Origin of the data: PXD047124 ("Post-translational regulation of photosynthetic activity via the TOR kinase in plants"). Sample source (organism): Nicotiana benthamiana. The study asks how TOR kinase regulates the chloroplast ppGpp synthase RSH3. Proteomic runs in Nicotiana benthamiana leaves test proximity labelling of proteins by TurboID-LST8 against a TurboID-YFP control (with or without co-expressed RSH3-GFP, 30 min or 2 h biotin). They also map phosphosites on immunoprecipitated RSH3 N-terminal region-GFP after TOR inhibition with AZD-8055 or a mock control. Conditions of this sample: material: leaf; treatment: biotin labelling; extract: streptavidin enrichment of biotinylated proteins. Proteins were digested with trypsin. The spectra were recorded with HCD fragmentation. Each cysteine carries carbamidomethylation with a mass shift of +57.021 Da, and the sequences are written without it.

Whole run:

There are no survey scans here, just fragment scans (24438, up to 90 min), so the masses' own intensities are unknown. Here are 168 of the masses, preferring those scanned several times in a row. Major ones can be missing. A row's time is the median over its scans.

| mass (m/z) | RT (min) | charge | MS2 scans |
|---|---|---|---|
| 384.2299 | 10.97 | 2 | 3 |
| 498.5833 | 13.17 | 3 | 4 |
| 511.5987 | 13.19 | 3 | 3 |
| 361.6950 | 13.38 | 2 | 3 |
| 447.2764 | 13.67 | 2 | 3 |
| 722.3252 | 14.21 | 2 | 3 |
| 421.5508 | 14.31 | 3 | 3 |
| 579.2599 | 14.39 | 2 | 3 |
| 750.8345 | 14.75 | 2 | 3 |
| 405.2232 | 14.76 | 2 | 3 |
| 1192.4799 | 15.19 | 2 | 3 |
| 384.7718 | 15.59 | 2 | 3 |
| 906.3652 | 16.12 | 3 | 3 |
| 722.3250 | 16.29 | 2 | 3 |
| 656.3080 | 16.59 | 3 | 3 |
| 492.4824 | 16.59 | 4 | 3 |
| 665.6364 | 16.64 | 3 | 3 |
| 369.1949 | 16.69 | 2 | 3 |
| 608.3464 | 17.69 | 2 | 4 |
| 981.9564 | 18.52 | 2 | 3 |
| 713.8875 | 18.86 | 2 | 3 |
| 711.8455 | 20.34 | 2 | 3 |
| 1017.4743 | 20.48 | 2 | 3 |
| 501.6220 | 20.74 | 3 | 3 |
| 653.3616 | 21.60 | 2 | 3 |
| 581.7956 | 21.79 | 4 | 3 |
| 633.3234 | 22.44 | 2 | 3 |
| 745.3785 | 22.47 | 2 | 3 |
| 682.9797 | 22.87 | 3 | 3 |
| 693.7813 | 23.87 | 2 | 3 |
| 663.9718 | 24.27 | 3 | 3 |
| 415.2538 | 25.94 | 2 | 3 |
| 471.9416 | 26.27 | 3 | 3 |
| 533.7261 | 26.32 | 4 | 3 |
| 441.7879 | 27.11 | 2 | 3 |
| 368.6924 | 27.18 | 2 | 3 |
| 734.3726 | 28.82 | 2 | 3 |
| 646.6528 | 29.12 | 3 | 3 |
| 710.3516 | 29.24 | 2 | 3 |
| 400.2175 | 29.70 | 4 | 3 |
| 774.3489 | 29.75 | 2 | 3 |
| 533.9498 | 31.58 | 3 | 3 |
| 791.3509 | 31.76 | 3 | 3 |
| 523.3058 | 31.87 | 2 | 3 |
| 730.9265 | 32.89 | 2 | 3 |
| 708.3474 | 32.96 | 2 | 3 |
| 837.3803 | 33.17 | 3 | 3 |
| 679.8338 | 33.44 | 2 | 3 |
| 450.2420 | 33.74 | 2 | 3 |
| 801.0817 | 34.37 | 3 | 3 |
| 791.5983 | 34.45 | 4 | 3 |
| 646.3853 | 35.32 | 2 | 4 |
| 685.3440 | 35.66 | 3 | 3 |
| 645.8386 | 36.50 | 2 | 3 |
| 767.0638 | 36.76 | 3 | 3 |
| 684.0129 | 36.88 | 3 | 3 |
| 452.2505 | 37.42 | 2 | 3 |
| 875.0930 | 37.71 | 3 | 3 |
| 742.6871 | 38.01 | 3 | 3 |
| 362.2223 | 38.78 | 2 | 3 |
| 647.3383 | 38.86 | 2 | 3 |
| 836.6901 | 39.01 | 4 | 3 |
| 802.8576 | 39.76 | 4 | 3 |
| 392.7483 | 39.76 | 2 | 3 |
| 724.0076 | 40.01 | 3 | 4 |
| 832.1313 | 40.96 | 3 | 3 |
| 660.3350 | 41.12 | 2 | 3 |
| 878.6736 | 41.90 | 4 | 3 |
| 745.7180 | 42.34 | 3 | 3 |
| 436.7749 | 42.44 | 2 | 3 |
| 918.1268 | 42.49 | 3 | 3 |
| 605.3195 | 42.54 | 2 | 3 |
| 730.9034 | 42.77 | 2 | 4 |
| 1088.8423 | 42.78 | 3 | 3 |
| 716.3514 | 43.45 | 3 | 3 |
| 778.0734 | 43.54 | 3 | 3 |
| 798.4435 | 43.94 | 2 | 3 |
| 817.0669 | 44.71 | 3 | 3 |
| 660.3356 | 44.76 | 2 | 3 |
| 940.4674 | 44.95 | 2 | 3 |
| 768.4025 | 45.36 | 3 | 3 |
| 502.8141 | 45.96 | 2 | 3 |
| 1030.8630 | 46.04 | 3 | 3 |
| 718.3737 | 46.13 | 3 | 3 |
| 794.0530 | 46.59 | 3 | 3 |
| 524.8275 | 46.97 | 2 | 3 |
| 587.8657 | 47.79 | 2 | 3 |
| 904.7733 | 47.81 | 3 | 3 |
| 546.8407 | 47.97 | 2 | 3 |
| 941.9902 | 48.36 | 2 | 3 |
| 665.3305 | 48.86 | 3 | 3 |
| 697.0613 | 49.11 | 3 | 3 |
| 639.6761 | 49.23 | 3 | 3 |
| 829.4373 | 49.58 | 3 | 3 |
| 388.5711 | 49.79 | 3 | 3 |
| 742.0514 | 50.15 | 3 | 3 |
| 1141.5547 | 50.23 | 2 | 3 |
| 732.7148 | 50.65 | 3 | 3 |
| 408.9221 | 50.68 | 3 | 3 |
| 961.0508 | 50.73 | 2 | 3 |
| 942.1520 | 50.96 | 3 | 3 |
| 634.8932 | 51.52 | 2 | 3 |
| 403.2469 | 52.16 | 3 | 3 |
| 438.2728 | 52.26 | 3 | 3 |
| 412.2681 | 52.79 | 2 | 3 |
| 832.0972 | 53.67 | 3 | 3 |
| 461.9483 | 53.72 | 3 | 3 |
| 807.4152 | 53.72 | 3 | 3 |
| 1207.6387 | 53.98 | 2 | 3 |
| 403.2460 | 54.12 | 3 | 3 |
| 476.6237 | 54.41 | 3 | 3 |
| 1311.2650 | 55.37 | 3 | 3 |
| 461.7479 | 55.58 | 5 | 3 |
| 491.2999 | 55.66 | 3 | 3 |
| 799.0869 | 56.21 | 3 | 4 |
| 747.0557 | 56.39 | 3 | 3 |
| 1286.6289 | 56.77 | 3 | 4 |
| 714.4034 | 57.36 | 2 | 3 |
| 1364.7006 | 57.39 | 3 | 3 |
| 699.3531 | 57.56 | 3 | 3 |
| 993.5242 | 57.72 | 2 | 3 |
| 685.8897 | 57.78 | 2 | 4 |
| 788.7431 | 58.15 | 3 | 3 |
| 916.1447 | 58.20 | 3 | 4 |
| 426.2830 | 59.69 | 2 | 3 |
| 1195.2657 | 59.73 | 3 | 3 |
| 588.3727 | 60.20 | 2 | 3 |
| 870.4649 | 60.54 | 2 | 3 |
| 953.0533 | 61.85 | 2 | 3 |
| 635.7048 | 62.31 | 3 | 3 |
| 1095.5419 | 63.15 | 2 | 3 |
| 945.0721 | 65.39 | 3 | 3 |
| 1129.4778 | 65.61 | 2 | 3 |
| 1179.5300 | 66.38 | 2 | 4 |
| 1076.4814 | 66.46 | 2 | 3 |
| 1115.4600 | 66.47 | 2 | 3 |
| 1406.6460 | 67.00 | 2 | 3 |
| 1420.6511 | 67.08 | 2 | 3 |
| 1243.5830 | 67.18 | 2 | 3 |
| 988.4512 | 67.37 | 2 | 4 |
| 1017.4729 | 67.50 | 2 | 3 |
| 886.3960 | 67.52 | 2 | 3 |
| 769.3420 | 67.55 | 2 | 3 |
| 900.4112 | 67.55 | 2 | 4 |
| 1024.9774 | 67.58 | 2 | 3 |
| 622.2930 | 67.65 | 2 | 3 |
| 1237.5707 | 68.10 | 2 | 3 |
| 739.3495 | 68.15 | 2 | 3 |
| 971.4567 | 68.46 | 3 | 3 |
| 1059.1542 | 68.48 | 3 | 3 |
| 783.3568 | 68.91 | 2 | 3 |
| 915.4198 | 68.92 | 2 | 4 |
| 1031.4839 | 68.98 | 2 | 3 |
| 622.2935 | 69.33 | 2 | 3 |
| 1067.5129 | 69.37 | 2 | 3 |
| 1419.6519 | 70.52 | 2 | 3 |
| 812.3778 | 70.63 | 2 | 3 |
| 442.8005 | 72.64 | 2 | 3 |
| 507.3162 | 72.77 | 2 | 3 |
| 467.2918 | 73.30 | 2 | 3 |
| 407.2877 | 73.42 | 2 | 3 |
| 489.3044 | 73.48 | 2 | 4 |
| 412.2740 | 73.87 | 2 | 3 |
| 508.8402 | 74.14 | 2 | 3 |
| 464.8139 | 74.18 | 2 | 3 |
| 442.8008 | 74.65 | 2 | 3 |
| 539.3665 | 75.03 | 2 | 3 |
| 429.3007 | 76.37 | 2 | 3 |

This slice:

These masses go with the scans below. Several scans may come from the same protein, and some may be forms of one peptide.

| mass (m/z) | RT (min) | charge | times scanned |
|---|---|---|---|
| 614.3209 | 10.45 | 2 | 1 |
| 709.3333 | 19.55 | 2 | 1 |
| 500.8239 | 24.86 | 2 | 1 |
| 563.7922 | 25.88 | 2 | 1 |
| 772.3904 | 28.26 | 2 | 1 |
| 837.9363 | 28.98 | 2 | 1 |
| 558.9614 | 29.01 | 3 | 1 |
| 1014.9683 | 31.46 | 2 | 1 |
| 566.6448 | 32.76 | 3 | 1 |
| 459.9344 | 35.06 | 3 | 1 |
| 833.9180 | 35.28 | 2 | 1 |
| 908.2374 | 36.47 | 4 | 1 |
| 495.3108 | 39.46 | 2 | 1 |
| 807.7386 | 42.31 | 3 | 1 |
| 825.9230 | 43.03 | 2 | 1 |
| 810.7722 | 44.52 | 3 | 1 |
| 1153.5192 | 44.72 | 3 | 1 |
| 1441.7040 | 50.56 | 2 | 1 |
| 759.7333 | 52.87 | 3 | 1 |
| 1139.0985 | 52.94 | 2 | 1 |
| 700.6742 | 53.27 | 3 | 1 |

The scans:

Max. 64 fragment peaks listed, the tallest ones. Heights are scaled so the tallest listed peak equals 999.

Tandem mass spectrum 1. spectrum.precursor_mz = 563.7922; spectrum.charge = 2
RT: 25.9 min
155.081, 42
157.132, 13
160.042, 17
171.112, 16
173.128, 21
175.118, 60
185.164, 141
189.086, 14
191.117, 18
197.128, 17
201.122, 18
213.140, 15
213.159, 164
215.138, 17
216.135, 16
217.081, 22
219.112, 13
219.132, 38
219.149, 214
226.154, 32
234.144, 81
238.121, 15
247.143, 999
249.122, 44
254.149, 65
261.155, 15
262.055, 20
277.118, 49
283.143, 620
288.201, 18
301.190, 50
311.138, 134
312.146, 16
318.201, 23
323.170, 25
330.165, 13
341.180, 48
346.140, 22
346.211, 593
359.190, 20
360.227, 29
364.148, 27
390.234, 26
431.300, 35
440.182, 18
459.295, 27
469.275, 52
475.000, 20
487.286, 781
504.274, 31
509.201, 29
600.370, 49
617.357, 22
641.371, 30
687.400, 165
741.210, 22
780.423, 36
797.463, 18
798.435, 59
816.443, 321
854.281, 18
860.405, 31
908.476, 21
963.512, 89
ID: YFESIPGVSK
Certainty: 0.99
Source protein: PDR-type ACB transporter (NbPDR2a, A0A0H5AWB5, Nicotiana benthamiana)
Peak assignments:
  155.081 PG internal
  173.128 SI-CO internal
  189.086 ES-CO internal
  201.122 SI internal
  216.135 y2-H2O
  217.081 ES internal
  234.144 y2
  249.122 FE-CO internal
  254.149 PGV internal
  277.118 FE internal
  283.143 a2
  311.138 b2
  330.165 ESI internal
  341.180 PGVS internal
  346.140 FES-H2O internal
  364.148 FES internal
  390.234 y4
  440.182 b3
  469.275 y5-H2O
  487.286 y5
  509.201 b4-H2O
  600.370 y6
  687.400 y7
  798.435 y8-H2O
  816.443 y8
  963.512 y9

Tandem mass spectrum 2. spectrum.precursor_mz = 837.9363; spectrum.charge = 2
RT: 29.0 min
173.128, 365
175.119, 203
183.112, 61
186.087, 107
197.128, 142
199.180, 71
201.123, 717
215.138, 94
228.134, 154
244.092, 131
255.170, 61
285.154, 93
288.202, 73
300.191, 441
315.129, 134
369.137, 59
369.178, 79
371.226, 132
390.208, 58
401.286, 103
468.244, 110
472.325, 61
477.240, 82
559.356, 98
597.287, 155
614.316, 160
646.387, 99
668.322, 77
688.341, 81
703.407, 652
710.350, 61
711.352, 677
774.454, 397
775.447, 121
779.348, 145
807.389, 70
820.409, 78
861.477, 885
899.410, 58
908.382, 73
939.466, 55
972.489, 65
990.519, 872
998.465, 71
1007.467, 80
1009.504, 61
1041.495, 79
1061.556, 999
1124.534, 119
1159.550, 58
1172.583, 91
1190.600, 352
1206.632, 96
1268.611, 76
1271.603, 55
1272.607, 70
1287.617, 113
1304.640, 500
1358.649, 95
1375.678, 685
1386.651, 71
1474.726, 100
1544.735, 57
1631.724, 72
ID: SLVANEAESAGSSALLR
Certainty: 0.99
Source protein: Ras-related protein RGP1-like (LOC104245618, A0A1U7YC66, Nicotiana sylvestris)
Peak assignments:
  173.128 a2
  175.119 y1
  183.112 b2-H2O
  186.087 AN internal
  201.123 b2
  244.092 NE internal
  285.154 VAN internal
  288.202 y2
  300.191 b3
  315.129 ANE internal
  371.226 b4
  401.286 y3
  468.244 b5-NH3
  472.325 y4
  559.356 y5
  597.287 b6-NH3
  614.316 b6
  646.387 y6
  668.322 b7-NH3
  688.341 y14++
  703.407 y7
  861.477 y9
  990.519 y10
  1061.556 y11
  1172.583 y12-H2O
  1190.600 y12
  1287.617 y13-NH3
  1304.640 y13
  1358.649 y14-NH3
  1375.678 y14

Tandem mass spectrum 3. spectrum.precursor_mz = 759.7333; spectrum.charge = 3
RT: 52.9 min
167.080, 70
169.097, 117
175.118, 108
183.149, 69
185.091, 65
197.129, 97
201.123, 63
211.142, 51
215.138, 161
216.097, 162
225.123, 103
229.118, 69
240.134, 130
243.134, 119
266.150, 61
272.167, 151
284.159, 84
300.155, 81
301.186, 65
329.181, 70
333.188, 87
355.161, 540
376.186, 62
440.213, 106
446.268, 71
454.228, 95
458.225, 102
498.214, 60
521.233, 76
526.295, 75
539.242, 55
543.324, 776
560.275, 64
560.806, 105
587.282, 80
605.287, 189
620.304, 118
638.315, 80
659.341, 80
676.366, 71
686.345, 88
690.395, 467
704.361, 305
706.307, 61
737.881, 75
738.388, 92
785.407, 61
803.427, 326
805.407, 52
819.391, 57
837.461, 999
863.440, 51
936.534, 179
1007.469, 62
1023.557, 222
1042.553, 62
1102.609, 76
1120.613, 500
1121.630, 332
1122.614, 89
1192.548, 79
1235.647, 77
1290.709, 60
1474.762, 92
ID: SGALEFVVPAADPSVFFPISAR
Certainty: 0.99
Source protein: Coatomer subunit delta (LOC104231067, A0A1U7WQT8, Nicotiana sylvestris)
Peak assignments:
  167.080 PS-H2O internal
  169.097 PA internal
  175.118 y1
  183.149 PI-CO internal
  185.091 PS internal
  197.129 VP internal
  201.123 IS internal
  211.142 PI internal
  215.138 LE-CO internal
  216.097 b3
  225.123 LE-H2O internal
  240.134 PAA internal
  243.134 LE internal
  266.150 PSV-H2O internal
  272.167 y5++
  284.159 PSV internal
  301.186 a4
  329.181 b4
  333.188 y3
  355.161 PAAD internal
  376.186 EFV internal
  440.213 b5-H2O
  446.268 y4
  458.225 b5
  526.295 y5-NH3
  539.242 PAADPS internal
  543.324 y5
  560.806 y10++
  587.282 b6-H2O
  605.287 b6
  676.366 a7
  686.345 b7-H2O
  690.395 y6
  704.361 b7
  737.881 y14++
  738.388 y14++ isotope
  785.407 b8-H2O
  803.427 b8
  837.461 y7
  936.534 y8
  1023.557 y9
  1042.553 b11
  1102.609 y10-H2O
  1120.613 y10
  1235.647 y11
  1474.762 y14

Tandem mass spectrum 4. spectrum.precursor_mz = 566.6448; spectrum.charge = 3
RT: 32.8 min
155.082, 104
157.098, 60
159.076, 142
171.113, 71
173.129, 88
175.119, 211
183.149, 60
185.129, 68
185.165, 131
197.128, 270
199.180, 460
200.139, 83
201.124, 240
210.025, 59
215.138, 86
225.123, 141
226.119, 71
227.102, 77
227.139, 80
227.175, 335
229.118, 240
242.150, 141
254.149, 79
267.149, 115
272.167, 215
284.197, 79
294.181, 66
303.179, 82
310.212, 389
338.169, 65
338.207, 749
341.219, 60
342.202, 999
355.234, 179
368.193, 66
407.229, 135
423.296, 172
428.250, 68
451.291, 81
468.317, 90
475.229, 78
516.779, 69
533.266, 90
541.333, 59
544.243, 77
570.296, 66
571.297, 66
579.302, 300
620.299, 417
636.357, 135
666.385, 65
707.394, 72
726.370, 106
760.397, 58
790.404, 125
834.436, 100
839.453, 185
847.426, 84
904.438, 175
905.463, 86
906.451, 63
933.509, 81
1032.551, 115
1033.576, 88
ID: SALVGLPGVNGLSTEQR
Certainty: 0.99
Source protein: PDR-type ACB transporter (NbPDR2a, A0A0H5AWB5, Nicotiana benthamiana)
Peak assignments:
  159.076 b2
  175.119 y1
  254.149 b3-H2O
  303.179 y2
  428.250 b5
  533.266 y4
  541.333 b6
  570.296 y11-H2O++
  579.302 y11++
  620.299 y5
  790.404 y7
  904.438 y8

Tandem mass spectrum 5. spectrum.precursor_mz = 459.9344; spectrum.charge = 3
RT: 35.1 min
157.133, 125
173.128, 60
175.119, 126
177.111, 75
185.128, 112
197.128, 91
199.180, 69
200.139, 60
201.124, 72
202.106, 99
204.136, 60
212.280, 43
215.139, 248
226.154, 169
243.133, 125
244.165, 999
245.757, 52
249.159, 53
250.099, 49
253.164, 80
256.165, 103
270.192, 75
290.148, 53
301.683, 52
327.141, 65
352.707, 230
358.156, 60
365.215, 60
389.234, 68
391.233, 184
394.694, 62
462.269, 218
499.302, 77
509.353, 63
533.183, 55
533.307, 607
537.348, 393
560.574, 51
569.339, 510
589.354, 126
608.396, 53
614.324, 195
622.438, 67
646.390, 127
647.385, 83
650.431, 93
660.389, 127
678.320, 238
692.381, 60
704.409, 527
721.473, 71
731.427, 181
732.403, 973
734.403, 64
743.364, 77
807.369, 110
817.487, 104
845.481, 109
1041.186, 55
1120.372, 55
ID: IRIEGYLAAFPK
Certainty: 0.99
Source protein: Coatomer subunit delta (LOC104231067, A0A1U7WQT8, Nicotiana sylvestris)
Peak assignments:
  157.133 LA-CO internal
  185.128 LA internal
  215.139 IE-CO internal
  226.154 y2-H2O
  243.133 IE internal
  244.165 y2
  253.164 b2-NH3
  256.165 LAA internal
  270.192 b2
  290.148 AAF internal
  391.233 y3
  462.269 y4
  533.307 y5
  569.339 b5
  646.390 y6
  704.409 a6
  732.403 b6
  817.487 a7
  845.481 b7

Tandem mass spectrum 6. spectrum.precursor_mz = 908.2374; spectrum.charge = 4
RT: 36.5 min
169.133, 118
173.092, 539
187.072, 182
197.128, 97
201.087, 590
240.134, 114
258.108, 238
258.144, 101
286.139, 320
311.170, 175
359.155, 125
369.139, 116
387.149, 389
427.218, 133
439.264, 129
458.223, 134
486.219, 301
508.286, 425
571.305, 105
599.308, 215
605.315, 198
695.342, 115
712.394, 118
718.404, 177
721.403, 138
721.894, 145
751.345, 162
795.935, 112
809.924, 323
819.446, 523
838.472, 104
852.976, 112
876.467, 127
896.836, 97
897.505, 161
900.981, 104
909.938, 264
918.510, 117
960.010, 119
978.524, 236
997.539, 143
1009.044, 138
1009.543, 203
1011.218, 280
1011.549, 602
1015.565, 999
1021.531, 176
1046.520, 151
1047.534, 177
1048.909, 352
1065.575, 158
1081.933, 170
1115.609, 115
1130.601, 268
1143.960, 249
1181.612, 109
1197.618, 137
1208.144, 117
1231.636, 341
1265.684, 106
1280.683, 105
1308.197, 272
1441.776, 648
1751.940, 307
ID: AEGEVIVEDVRPSIGQAKPAAAPLTDPVTLTVEEK
Certainty: 0.90
Source protein: Coatomer subunit delta (LOC104231067, A0A1U7WQT8, Nicotiana sylvestris)
Peak assignments:
  169.133 PV-CO internal
  173.092 a2
  187.072 EG internal
  197.128 PV internal
  201.087 b2
  240.134 PAA internal
  258.108 b3
  258.144 y2-H2O
  286.139 GEV internal
  311.170 PAAA internal
  359.155 a4
  369.139 b4-H2O
  387.149 b4
  427.218 PLTD internal
  458.223 a5
  486.219 b5
  508.286 y9++
  571.305 a6
  599.308 b6
  605.315 y5
  712.394 y13-H2O++
  718.404 y6
  721.403 y13++
  819.446 y7
  876.467 y17++
  896.836 y26+++
  918.510 y8
  1011.218 y29+++
  1011.549 y29+++ isotope
  1015.565 y9
  1048.909 y30+++
  1081.933 y31+++
  1130.601 y10
  1143.960 y33+++
  1197.618 b11
  1208.144 y24-H2O++
  1231.636 y11
  1308.197 b26++
  1441.776 y13
  1751.940 y17

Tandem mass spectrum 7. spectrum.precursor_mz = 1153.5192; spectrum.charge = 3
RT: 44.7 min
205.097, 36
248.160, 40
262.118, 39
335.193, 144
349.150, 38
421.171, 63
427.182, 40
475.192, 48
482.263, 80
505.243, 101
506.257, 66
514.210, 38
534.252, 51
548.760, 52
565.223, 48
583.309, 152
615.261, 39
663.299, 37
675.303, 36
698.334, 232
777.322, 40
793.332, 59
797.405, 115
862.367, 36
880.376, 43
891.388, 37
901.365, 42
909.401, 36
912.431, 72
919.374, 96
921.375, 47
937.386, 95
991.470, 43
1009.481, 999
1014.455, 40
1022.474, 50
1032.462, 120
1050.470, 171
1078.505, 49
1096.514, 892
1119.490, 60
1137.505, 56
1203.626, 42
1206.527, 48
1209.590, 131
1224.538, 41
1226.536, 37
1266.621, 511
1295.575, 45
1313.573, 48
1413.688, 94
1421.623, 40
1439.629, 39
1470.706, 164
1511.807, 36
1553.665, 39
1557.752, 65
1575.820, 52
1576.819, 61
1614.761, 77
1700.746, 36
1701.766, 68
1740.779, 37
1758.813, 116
ID: IDTGFGSDSGISSGGTGGFGSGSGFGLSPDVDTFSTK
Certainty: 0.99
Source protein: Coatomer subunit delta (LOC104231067, A0A1U7WQT8, Nicotiana sylvestris)
Peak assignments:
  205.097 GF internal
  248.160 y2
  262.118 GFG internal
  335.193 y3
  349.150 GFGS internal
  421.171 DTGF internal
  427.182 PDVD internal
  482.263 y4
  505.243 y9++
  506.257 a5
  534.252 b5
  548.760 y10++
  583.309 y5
  698.334 y6
  793.332 b8
  797.405 y7
  862.367 b9-H2O
  880.376 b9
  912.431 y8
  919.374 b10-H2O
  937.386 b10
  991.470 y9-H2O
  1009.481 y9
  1022.474 a11
  1032.462 b11-H2O
  1050.470 b11
  1078.505 y10-H2O
  1096.514 y10
  1119.490 b12-H2O
  1137.505 b12
  1206.527 b13-H2O
  1209.590 y11
  1224.538 b13
  1266.621 y12
  1413.688 y13
  1421.623 b16-H2O
  1439.629 b16
  1470.706 y14
  1553.665 b18
  1557.752 y15
  1614.761 y16
  1700.746 b19
  1758.813 y18

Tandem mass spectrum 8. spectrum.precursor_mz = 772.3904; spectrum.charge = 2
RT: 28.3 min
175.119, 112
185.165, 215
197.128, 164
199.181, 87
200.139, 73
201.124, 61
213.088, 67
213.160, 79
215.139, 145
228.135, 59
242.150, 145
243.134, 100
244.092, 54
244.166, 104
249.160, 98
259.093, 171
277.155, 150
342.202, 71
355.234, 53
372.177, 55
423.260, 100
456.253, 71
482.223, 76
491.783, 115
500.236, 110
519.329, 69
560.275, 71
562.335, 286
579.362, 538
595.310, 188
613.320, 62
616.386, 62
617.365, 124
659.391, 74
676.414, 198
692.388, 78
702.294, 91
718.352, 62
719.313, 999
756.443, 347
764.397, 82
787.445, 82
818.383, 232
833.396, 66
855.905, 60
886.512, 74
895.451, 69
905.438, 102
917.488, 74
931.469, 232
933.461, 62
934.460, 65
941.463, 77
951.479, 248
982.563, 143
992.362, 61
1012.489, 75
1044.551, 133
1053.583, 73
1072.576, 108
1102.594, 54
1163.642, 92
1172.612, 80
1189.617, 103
ID: EEIQILVPGCGNSK
Certainty: 0.90
Source protein: Methyltransferase-like protein 13 (LOC104211421, A0A1U7V1C0, Nicotiana sylvestris)
Peak assignments:
  259.093 b2
  355.234 IQI internal
  372.177 b3
  482.223 b4-H2O
  500.236 b4
  595.310 b5-H2O
  613.320 b5
  702.294 y7-NH3
  719.313 y7
  818.383 y8
  931.469 y9
  1044.551 y10
  1172.612 y11

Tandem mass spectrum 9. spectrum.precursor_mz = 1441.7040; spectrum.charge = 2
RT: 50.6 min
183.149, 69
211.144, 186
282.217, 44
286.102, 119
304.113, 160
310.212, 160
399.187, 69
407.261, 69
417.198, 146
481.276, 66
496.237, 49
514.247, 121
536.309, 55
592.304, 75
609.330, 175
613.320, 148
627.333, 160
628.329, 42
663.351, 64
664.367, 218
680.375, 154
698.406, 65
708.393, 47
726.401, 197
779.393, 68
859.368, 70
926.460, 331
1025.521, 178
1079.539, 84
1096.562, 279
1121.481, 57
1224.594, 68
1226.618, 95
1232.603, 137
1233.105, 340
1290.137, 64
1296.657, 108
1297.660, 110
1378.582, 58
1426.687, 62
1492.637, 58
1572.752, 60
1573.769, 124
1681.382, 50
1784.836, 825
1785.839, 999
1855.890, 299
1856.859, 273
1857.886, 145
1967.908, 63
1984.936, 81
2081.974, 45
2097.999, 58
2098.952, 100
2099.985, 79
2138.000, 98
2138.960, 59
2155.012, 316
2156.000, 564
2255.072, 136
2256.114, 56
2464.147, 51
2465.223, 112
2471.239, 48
ID: unidentified

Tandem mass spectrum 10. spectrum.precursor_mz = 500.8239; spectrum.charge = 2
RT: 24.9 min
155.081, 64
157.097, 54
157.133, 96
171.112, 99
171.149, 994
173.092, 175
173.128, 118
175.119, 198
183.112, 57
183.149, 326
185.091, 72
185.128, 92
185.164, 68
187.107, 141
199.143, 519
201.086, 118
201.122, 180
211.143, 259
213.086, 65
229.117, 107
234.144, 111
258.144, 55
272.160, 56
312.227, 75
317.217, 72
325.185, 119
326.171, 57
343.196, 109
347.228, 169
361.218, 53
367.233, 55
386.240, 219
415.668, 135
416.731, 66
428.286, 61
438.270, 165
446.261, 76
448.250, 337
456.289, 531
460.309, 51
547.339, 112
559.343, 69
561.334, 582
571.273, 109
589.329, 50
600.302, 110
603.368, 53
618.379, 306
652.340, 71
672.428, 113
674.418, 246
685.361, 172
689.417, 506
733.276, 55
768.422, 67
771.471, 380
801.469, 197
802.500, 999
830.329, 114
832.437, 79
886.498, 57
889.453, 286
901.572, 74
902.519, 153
ID: VVLAASIISK
Certainty: 0.99
Source protein: Coatomer subunit delta (LOC104231067, A0A1U7WQT8, Nicotiana sylvestris)
Peak assignments:
  171.149 a2
  199.143 b2
  234.144 y2
  272.160 ASI internal
  312.227 b3
  343.196 LAAS internal
  347.228 y3
  460.309 y4
  547.339 y5
  618.379 y6
  689.417 y7
  802.500 y8
  901.572 y9

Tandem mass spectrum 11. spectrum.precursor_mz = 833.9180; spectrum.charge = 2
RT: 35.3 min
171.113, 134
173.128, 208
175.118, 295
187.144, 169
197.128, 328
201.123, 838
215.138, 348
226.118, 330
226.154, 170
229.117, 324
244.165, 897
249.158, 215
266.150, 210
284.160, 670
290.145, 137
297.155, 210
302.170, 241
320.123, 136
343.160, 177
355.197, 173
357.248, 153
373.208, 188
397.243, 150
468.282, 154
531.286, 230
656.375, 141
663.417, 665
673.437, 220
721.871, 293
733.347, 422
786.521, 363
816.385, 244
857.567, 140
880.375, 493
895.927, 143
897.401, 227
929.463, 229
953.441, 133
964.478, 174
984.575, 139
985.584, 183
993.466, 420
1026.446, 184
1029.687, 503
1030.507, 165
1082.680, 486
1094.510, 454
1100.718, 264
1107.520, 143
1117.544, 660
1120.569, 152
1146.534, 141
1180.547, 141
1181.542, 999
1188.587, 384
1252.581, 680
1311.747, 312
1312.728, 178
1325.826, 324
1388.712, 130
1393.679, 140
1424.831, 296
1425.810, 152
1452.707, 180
ID: LTSLASTLM[Oxidation]SDLQDR
Certainty: 0.99
Source protein: Probable ADP-ribosylation factor GTPase-activating protein AGD8 (LOC104248587, A0A1U7YGD3, Nicotiana sylvestris)
Peak assignments:
  175.118 y1
  187.144 a2
  197.128 b2-H2O
  215.138 b2
  284.160 b3-H2O
  290.145 y2
  302.170 b3
  373.208 TSLA internal
  397.243 b4-H2O
  468.282 b5-H2O
  531.286 y4
  733.347 y6
  816.385 y7-CH4SO
  880.375 y7
  929.463 y8-CH4SO
  993.466 y8
  1030.507 y9-CH4SO
  1094.510 y9
  1117.544 y10-CH4SO
  1181.542 y10
  1188.587 y11-CH4SO
  1252.581 y11
  1452.707 y13

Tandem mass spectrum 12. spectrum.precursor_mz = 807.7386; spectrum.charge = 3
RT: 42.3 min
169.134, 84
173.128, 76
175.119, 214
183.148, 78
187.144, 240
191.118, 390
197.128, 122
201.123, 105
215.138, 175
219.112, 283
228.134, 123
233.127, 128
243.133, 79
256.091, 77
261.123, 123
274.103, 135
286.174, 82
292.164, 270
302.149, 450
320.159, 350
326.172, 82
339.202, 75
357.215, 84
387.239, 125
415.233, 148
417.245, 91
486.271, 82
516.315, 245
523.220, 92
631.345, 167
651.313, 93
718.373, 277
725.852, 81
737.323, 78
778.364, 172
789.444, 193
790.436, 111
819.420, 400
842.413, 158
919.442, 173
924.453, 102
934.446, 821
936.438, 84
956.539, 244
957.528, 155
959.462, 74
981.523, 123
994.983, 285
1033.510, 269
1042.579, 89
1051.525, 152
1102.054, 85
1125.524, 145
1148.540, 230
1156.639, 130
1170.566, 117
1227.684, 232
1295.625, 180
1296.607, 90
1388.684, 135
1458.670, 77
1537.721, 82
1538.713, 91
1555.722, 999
ID: AFTIAAYKPYFDVDTSDVLER
Certainty: 0.99
Source protein: Protein YIP (LOC107788889, A0A1S3ZP16, Nicotiana tabacum)
Peak assignments:
  175.119 y1
  187.144 TI-CO internal
  191.118 a2
  197.128 TI-H2O internal
  215.138 TI internal
  219.112 b2
  233.127 PY-CO internal
  243.133 LE internal
  261.123 PY internal
  286.174 TIA internal
  292.164 a3
  302.149 b3-H2O
  320.159 b3
  357.215 TIAA internal
  415.233 b4-H2O
  417.245 y3
  486.271 b5-H2O
  516.315 y4
  523.220 PYFD internal
  631.345 y5
  718.373 y6
  778.364 y13++
  819.420 y7
  842.413 y14++
  934.446 y8
  959.462 y16++
  994.983 y17++
  1033.510 y9
  1051.525 y18++
  1102.054 y19++
  1148.540 y10
  1388.684 b12
  1458.670 y12
  1537.721 y13-H2O
  1538.713 y13-H2O isotope
  1555.722 y13

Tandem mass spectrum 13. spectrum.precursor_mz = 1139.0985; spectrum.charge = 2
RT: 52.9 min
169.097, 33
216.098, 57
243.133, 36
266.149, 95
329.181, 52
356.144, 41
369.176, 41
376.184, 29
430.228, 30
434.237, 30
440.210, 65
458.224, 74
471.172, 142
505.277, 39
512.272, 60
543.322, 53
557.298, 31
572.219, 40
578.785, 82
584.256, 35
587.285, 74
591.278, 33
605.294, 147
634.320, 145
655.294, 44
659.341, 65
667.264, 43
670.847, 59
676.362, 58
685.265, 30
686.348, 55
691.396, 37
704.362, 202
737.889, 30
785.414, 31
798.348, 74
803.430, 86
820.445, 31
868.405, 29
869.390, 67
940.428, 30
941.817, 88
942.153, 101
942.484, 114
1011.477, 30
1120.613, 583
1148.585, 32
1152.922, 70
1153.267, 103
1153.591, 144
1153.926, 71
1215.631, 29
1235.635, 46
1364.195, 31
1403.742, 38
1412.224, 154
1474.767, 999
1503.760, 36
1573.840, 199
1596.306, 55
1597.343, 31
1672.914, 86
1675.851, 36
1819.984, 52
The same neutral mass as scan 3, at another charge and at about the same time. Recurring here: scan 3's b6, b7, b8, y5, y10, y11, y14 and y14++.
ID: SGALEFVVPAADPSVFFPISAR
Certainty: 0.90
Source protein: Coatomer subunit delta (LOC104231067, A0A1U7WQT8, Nicotiana sylvestris)
Peak assignments:
  169.097 PA internal
  216.098 b3
  243.133 LE internal
  329.181 b4
  376.184 EFV internal
  430.228 a5
  440.210 b5-H2O
  458.224 b5
  505.277 FFPI internal
  543.322 y5
  587.285 b6-H2O
  605.294 b6
  676.362 a7
  686.348 b7-H2O
  704.362 b7
  737.889 y14++
  785.414 b8-H2O
  803.430 b8
  820.445 y7-NH3
  1120.613 y10
  1235.635 y11
  1474.767 y14
  1573.840 y15
  1672.914 y16
  1819.984 y17

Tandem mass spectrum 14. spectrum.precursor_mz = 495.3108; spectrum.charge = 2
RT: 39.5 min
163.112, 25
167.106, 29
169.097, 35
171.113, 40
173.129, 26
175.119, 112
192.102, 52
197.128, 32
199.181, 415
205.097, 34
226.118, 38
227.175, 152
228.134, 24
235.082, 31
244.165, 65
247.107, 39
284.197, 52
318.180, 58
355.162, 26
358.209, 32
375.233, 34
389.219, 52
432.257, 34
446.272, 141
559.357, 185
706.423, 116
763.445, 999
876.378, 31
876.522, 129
ID: LLGFLALSR
Certainty: 0.99
Source protein: CpSecY (LOC104224590, A0A1U7WJY7, Nicotiana sylvestris)
Peak assignments:
  171.113 LG internal
  175.119 y1
  199.181 a2
  205.097 GF internal
  227.175 b2
  284.197 b3
  318.180 LGF internal
  358.209 y3-NH3
  375.233 y3
  389.219 GFLA internal
  446.272 y4
  559.357 y5
  706.423 y6
  763.445 y7
  876.522 y8

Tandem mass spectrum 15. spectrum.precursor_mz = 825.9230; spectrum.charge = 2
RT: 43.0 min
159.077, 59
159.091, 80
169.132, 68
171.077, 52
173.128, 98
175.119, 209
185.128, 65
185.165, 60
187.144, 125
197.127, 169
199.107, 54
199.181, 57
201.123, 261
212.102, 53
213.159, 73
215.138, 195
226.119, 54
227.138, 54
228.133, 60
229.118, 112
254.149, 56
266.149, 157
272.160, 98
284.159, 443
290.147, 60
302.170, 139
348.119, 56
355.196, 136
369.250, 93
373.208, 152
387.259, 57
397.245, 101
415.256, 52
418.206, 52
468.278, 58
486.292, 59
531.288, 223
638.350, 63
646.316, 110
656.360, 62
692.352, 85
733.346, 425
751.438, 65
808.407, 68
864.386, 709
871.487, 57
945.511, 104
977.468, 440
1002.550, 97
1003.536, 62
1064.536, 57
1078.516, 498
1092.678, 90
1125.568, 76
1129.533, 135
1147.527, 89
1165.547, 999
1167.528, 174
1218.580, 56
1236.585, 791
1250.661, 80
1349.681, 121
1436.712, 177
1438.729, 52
Compared with scan 11, the neutral mass is about 15.99 Da lighter. Shared peaks include that scan's b2, b3, y1, y2, y4 and y6. Moved by the same mass: that scan's y7 to 864.386, y8 to 977.468, y9 to 1078.516, y10 to 1165.547, y11 to 1236.585.
ID: LTSLASTLMSDLQDR
Certainty: 0.99
Source protein: Probable ADP-ribosylation factor GTPase-activating protein AGD8 (LOC104248587, A0A1U7YGD3, Nicotiana sylvestris)
Peak assignments:
  159.077 AS internal
  173.128 SL-CO internal
  175.119 y1
  185.128 LA internal
  187.144 a2
  197.127 b2-H2O
  201.123 SL internal
  215.138 b2
  229.118 DL internal
  254.149 SLA-H2O internal
  272.160 SLA internal
  284.159 b3-H2O
  290.147 y2
  302.170 b3
  373.208 TSLA internal
  387.259 a4
  397.245 b4-H2O
  415.256 b4
  418.206 y3
  468.278 b5-H2O
  486.292 b5
  531.288 y4
  646.316 y5
  656.360 b7-H2O
  733.346 y6
  864.386 y7
  977.468 y8
  1078.516 y9
  1147.527 y10-H2O
  1165.547 y10
  1218.580 y11-H2O
  1236.585 y11
  1349.681 y12
  1436.712 y13

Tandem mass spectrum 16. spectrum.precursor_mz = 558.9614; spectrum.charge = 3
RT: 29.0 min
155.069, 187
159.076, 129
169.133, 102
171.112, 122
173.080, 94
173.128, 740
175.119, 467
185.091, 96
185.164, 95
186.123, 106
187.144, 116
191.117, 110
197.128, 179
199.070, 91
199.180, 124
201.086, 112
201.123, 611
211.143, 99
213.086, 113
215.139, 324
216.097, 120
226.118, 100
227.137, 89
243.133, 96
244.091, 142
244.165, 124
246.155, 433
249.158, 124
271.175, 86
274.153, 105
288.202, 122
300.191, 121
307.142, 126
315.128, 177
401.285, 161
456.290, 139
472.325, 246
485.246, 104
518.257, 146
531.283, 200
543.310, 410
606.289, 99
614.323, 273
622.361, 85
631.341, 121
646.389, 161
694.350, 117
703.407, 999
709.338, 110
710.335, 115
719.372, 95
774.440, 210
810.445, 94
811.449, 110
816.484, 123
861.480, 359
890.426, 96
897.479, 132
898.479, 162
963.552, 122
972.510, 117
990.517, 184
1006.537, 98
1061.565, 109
Same neutral mass as scan 2, in a different charge state and at about the same time. Shared peaks include that scan's y2, y3, y4, y6, y7, y9, y10 and y11.
ID: SLVANEAESAGSSALLR
Certainty: 0.99
Source protein: Ras-related protein RGP1-like (LOC104245618, A0A1U7YC66, Nicotiana sylvestris)
Peak assignments:
  159.076 SA internal
  171.112 VA internal
  173.128 a2
  175.119 y1
  201.086 EA internal
  201.123 b2
  216.097 SAG internal
  244.091 NE internal
  271.175 y2-NH3
  288.202 y2
  300.191 b3
  315.128 ANE internal
  401.285 y3
  472.325 y4
  531.283 y11++
  614.323 b6
  646.389 y6
  703.407 y7
  774.440 y8
  861.480 y9
  972.510 y10-H2O
  990.517 y10
  1061.565 y11

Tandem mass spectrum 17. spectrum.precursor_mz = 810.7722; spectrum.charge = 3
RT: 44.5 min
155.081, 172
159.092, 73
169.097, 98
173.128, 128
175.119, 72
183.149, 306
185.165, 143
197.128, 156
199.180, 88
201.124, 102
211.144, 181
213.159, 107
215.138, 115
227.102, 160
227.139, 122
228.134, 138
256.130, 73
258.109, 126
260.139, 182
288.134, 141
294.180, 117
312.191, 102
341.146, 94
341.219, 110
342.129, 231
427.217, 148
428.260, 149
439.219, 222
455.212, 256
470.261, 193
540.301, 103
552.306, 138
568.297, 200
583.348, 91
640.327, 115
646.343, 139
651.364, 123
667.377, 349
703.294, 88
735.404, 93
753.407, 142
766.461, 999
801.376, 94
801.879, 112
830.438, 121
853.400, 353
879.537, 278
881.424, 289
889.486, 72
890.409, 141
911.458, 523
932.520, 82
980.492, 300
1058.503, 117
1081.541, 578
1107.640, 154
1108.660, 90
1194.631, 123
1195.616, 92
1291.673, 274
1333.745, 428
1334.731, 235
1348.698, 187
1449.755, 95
ID: IVQEITSPLTGPITVDDVIYEK
Certainty: 0.99
Source protein: Methyltransferase-like protein 13 (LOC104211421, A0A1U7V1C0, Nicotiana sylvestris)
Peak assignments:
  185.165 a2
  213.159 b2
  256.130 TGP internal
  294.180 PLT-H2O internal
  312.191 PLT internal
  341.219 b3
  439.219 y3
  470.261 b4
  552.306 y4
  583.348 b5
  646.343 y11++
  651.364 y5
  753.407 b7-H2O
  830.438 y15++
  881.424 y7
  980.492 y8
  1081.541 y9
  1194.631 y10
  1291.673 y11
  1348.698 y12
  1449.755 y13
Probably mixed in: TWPEDILPLQPVGR, charge 2, m/z 810.94; its peaks: y1 175.119, b2 288.134, y4 428.260, y7 766.461, y8 879.537, y12 1333.745

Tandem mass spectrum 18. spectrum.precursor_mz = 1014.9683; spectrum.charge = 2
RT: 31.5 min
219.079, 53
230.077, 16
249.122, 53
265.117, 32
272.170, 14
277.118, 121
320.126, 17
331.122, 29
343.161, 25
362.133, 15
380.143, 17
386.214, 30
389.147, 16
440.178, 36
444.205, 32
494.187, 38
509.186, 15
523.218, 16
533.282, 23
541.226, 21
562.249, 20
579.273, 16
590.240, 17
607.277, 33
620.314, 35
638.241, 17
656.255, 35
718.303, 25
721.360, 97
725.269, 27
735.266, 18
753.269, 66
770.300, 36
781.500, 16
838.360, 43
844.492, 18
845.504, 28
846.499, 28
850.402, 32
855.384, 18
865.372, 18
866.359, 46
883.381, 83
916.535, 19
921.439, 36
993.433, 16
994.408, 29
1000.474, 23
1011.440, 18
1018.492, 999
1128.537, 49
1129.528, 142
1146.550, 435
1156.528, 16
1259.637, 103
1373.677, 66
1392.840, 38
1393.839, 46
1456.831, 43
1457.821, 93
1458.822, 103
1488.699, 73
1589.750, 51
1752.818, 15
ID: unidentified

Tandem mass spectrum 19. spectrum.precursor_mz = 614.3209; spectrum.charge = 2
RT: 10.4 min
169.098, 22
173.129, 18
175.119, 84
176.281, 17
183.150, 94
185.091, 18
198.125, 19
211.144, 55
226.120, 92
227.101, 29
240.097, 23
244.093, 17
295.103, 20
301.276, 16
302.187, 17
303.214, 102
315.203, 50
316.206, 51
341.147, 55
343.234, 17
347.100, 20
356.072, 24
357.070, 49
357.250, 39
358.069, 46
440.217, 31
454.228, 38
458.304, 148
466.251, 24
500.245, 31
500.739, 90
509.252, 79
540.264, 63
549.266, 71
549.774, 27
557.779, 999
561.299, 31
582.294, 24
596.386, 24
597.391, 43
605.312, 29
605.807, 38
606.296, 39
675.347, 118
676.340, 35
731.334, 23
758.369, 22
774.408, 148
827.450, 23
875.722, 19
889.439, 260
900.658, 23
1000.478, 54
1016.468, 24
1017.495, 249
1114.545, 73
ID: LPQDVNEEKR
Certainty: 0.98
Source protein: PDR-type ACB transporter (NbPDR2a, A0A0H5AWB5, Nicotiana benthamiana)
Peak assignments:
  175.119 y1
  183.150 a2
  198.125 PQ-CO internal
  211.144 b2
  226.120 PQ internal
  244.093 QD internal
  303.214 y2
  341.147 PQD internal
  440.217 PQDV internal
  454.228 b4
  500.245 y8-H2O++
  500.739 y8-NH3++
  509.252 y8++
  549.266 y9-NH3++
  557.779 y9++
  561.299 y4
  605.312 parent-H2O++
  605.807 parent-NH3++
  675.347 y5
  774.408 y6
  889.439 y7
  1000.478 y8-NH3
  1017.495 y8
  1114.545 y9

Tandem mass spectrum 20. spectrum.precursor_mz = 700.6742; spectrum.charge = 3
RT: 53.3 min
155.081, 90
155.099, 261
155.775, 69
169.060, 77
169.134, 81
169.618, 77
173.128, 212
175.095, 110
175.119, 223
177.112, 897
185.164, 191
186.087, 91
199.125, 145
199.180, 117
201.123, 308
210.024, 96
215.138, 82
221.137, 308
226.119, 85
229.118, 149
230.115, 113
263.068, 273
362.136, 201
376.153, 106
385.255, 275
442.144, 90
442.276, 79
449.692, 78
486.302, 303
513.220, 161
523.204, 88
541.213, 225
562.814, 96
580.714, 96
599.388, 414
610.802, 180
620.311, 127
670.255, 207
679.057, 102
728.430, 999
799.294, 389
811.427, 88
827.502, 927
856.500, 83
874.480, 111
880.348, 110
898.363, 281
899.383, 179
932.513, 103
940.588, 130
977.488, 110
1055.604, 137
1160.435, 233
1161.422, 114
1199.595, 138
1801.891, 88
ID: M[Dioxidation]MFVEEVM[Oxidation]DLVELTPLR
Certainty: 0.80
Alternatives: MM[Dioxidation]FVEEVM[Oxidation]DLVELTPLR (confidence 0.10)
The site of the modification is ambiguous.
Source protein: PDR-type ACB transporter (NbPDR2a, A0A0H5AWB5, Nicotiana benthamiana)
Peak assignments (top candidate):
  175.119 y1
  201.123 VE-CO internal
  215.138 LT internal
  229.118 VE internal
  263.068 M[Oxidation]D internal
  362.136 VM[Oxidation]D internal
  376.153 EVM[Oxidation] internal
  385.255 y3
  442.144 b3
  486.302 y4
  513.220 a4
  523.204 b4-H2O
  541.213 b4
  599.388 y5
  670.255 b5
  728.430 y6
  799.294 b6
  827.502 y7
  880.348 b7-H2O
  898.363 b7
  940.588 y8
  1055.604 y9
  1160.435 b9

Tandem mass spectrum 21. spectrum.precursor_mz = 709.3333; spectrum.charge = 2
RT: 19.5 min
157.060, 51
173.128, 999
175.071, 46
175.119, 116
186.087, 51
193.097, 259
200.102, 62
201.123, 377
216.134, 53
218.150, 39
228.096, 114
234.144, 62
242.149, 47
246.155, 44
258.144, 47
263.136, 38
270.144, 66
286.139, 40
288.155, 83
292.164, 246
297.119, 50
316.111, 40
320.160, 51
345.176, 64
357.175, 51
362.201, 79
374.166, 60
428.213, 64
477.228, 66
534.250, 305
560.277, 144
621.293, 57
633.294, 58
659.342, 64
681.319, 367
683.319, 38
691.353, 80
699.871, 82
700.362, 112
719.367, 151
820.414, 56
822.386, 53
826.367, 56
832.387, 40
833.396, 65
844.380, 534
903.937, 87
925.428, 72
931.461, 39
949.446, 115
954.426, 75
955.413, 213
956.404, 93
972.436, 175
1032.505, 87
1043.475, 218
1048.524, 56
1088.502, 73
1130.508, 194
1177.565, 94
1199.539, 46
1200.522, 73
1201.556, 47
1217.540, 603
ID: SISSAQYFGDQSK
Certainty: 0.99
Source protein: Probable ADP-ribosylation factor GTPase-activating protein AGD8 (LOC104248587, A0A1U7YGD3, Nicotiana sylvestris)
Peak assignments:
  157.060 SS-H2O internal
  173.128 a2
  175.071 SS internal
  200.102 AQ internal
  201.123 b2
  216.134 y2-H2O
  234.144 y2
  270.144 b3-H2O
  288.155 b3
  345.176 y3-NH3
  357.175 b4-H2O
  362.201 y3
  374.166 SSAQ internal
  428.213 b5-H2O
  477.228 y4
  534.250 y5
  681.319 y6
  826.367 y7-H2O
  844.380 y7
  954.426 y8-H2O
  955.413 y8-NH3
  972.436 y8
  1043.475 y9
  1130.508 y10
  1199.539 y11-H2O
  1200.522 y11-NH3
  1217.540 y11

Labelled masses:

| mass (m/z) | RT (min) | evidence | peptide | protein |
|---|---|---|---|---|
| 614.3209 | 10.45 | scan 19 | LPQDVNEEKR | NbPDR2a |
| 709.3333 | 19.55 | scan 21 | SISSAQYFGDQSK | Probable ADP-ribosylation factor GTPase-activating protein AGD8 (A0A1U7YGD3) |
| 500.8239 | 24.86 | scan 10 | VVLAASIISK | Coatomer subunit delta (A0A1U7WQT8) |
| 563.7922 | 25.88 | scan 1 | YFESIPGVSK | NbPDR2a |
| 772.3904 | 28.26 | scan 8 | EEIQILVPGCGNSK | Methyltransferase-like protein 13 (A0A1U7V1C0) |
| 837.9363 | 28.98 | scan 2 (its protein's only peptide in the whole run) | SLVANEAESAGSSALLR | Ras-related protein RGP1-like (A0A1U7YC66) (rests on one peptide) |
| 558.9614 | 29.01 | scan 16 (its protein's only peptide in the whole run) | SLVANEAESAGSSALLR | Ras-related protein RGP1-like (A0A1U7YC66) (rests on one peptide) |
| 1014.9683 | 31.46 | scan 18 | no label | - |
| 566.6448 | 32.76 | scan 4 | SALVGLPGVNGLSTEQR | NbPDR2a |
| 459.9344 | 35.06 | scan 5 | IRIEGYLAAFPK | Coatomer subunit delta (A0A1U7WQT8) |
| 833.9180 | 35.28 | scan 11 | LTSLASTLM[Oxidation]SDLQDR | Probable ADP-ribosylation factor GTPase-activating protein AGD8 (A0A1U7YGD3) |
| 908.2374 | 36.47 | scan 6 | AEGEVIVEDVRPSIGQAKPAAAPLTDPVTLTVEEK | Coatomer subunit delta (A0A1U7WQT8) |
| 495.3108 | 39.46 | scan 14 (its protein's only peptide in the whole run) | LLGFLALSR | CpSecY (A0A1U7WJY7) (rests on one peptide) |
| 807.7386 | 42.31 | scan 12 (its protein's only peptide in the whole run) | AFTIAAYKPYFDVDTSDVLER | Protein YIP (A0A1S3ZP16) (rests on one peptide) |
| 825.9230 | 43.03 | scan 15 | LTSLASTLMSDLQDR | Probable ADP-ribosylation factor GTPase-activating protein AGD8 (A0A1U7YGD3) |
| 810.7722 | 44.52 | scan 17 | IVQEITSPLTGPITVDDVIYEK | Methyltransferase-like protein 13 (A0A1U7V1C0) |
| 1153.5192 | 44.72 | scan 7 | IDTGFGSDSGISSGGTGGFGSGSGFGLSPDVDTFSTK | Coatomer subunit delta (A0A1U7WQT8) |
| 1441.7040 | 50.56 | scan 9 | no label | - |
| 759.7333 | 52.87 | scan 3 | SGALEFVVPAADPSVFFPISAR | Coatomer subunit delta (A0A1U7WQT8) |
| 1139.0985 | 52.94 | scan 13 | SGALEFVVPAADPSVFFPISAR | Coatomer subunit delta (A0A1U7WQT8) |
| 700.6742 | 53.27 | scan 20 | M[Dioxidation]MFVEEVM[Oxidation]DLVELTPLR (site uncertain) | NbPDR2a |

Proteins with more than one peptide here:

- Scans 1, 4, 19 and 20: 4 peptides of PDR-type ACB transporter (NbPDR2a, A0A0H5AWB5, Nicotiana benthamiana). These scans cover residues 952-995 and 1085-1094 of its 1436 residues.
- Scans 3, 5, 6, 7, 10 and 13: 5 peptides of Coatomer subunit delta (LOC104231067, A0A1U7WQT8, Nicotiana sylvestris). These scans cover residues 2-11, 27-38, 192-228, 263-297 and 469-490 of its 530 residues.
- Scans 8 and 17: 2 peptides of Methyltransferase-like protein 13 (LOC104211421, A0A1U7V1C0, Nicotiana sylvestris). These scans cover residues 72-85 and 416-437 of its 781 residues.
- Scans 11, 15 and 21: 2 peptides of Probable ADP-ribosylation factor GTPase-activating protein AGD8 (LOC104248587, A0A1U7YGD3, Nicotiana sylvestris). These scans cover residues 311-323 and 388-402 of its 404 residues.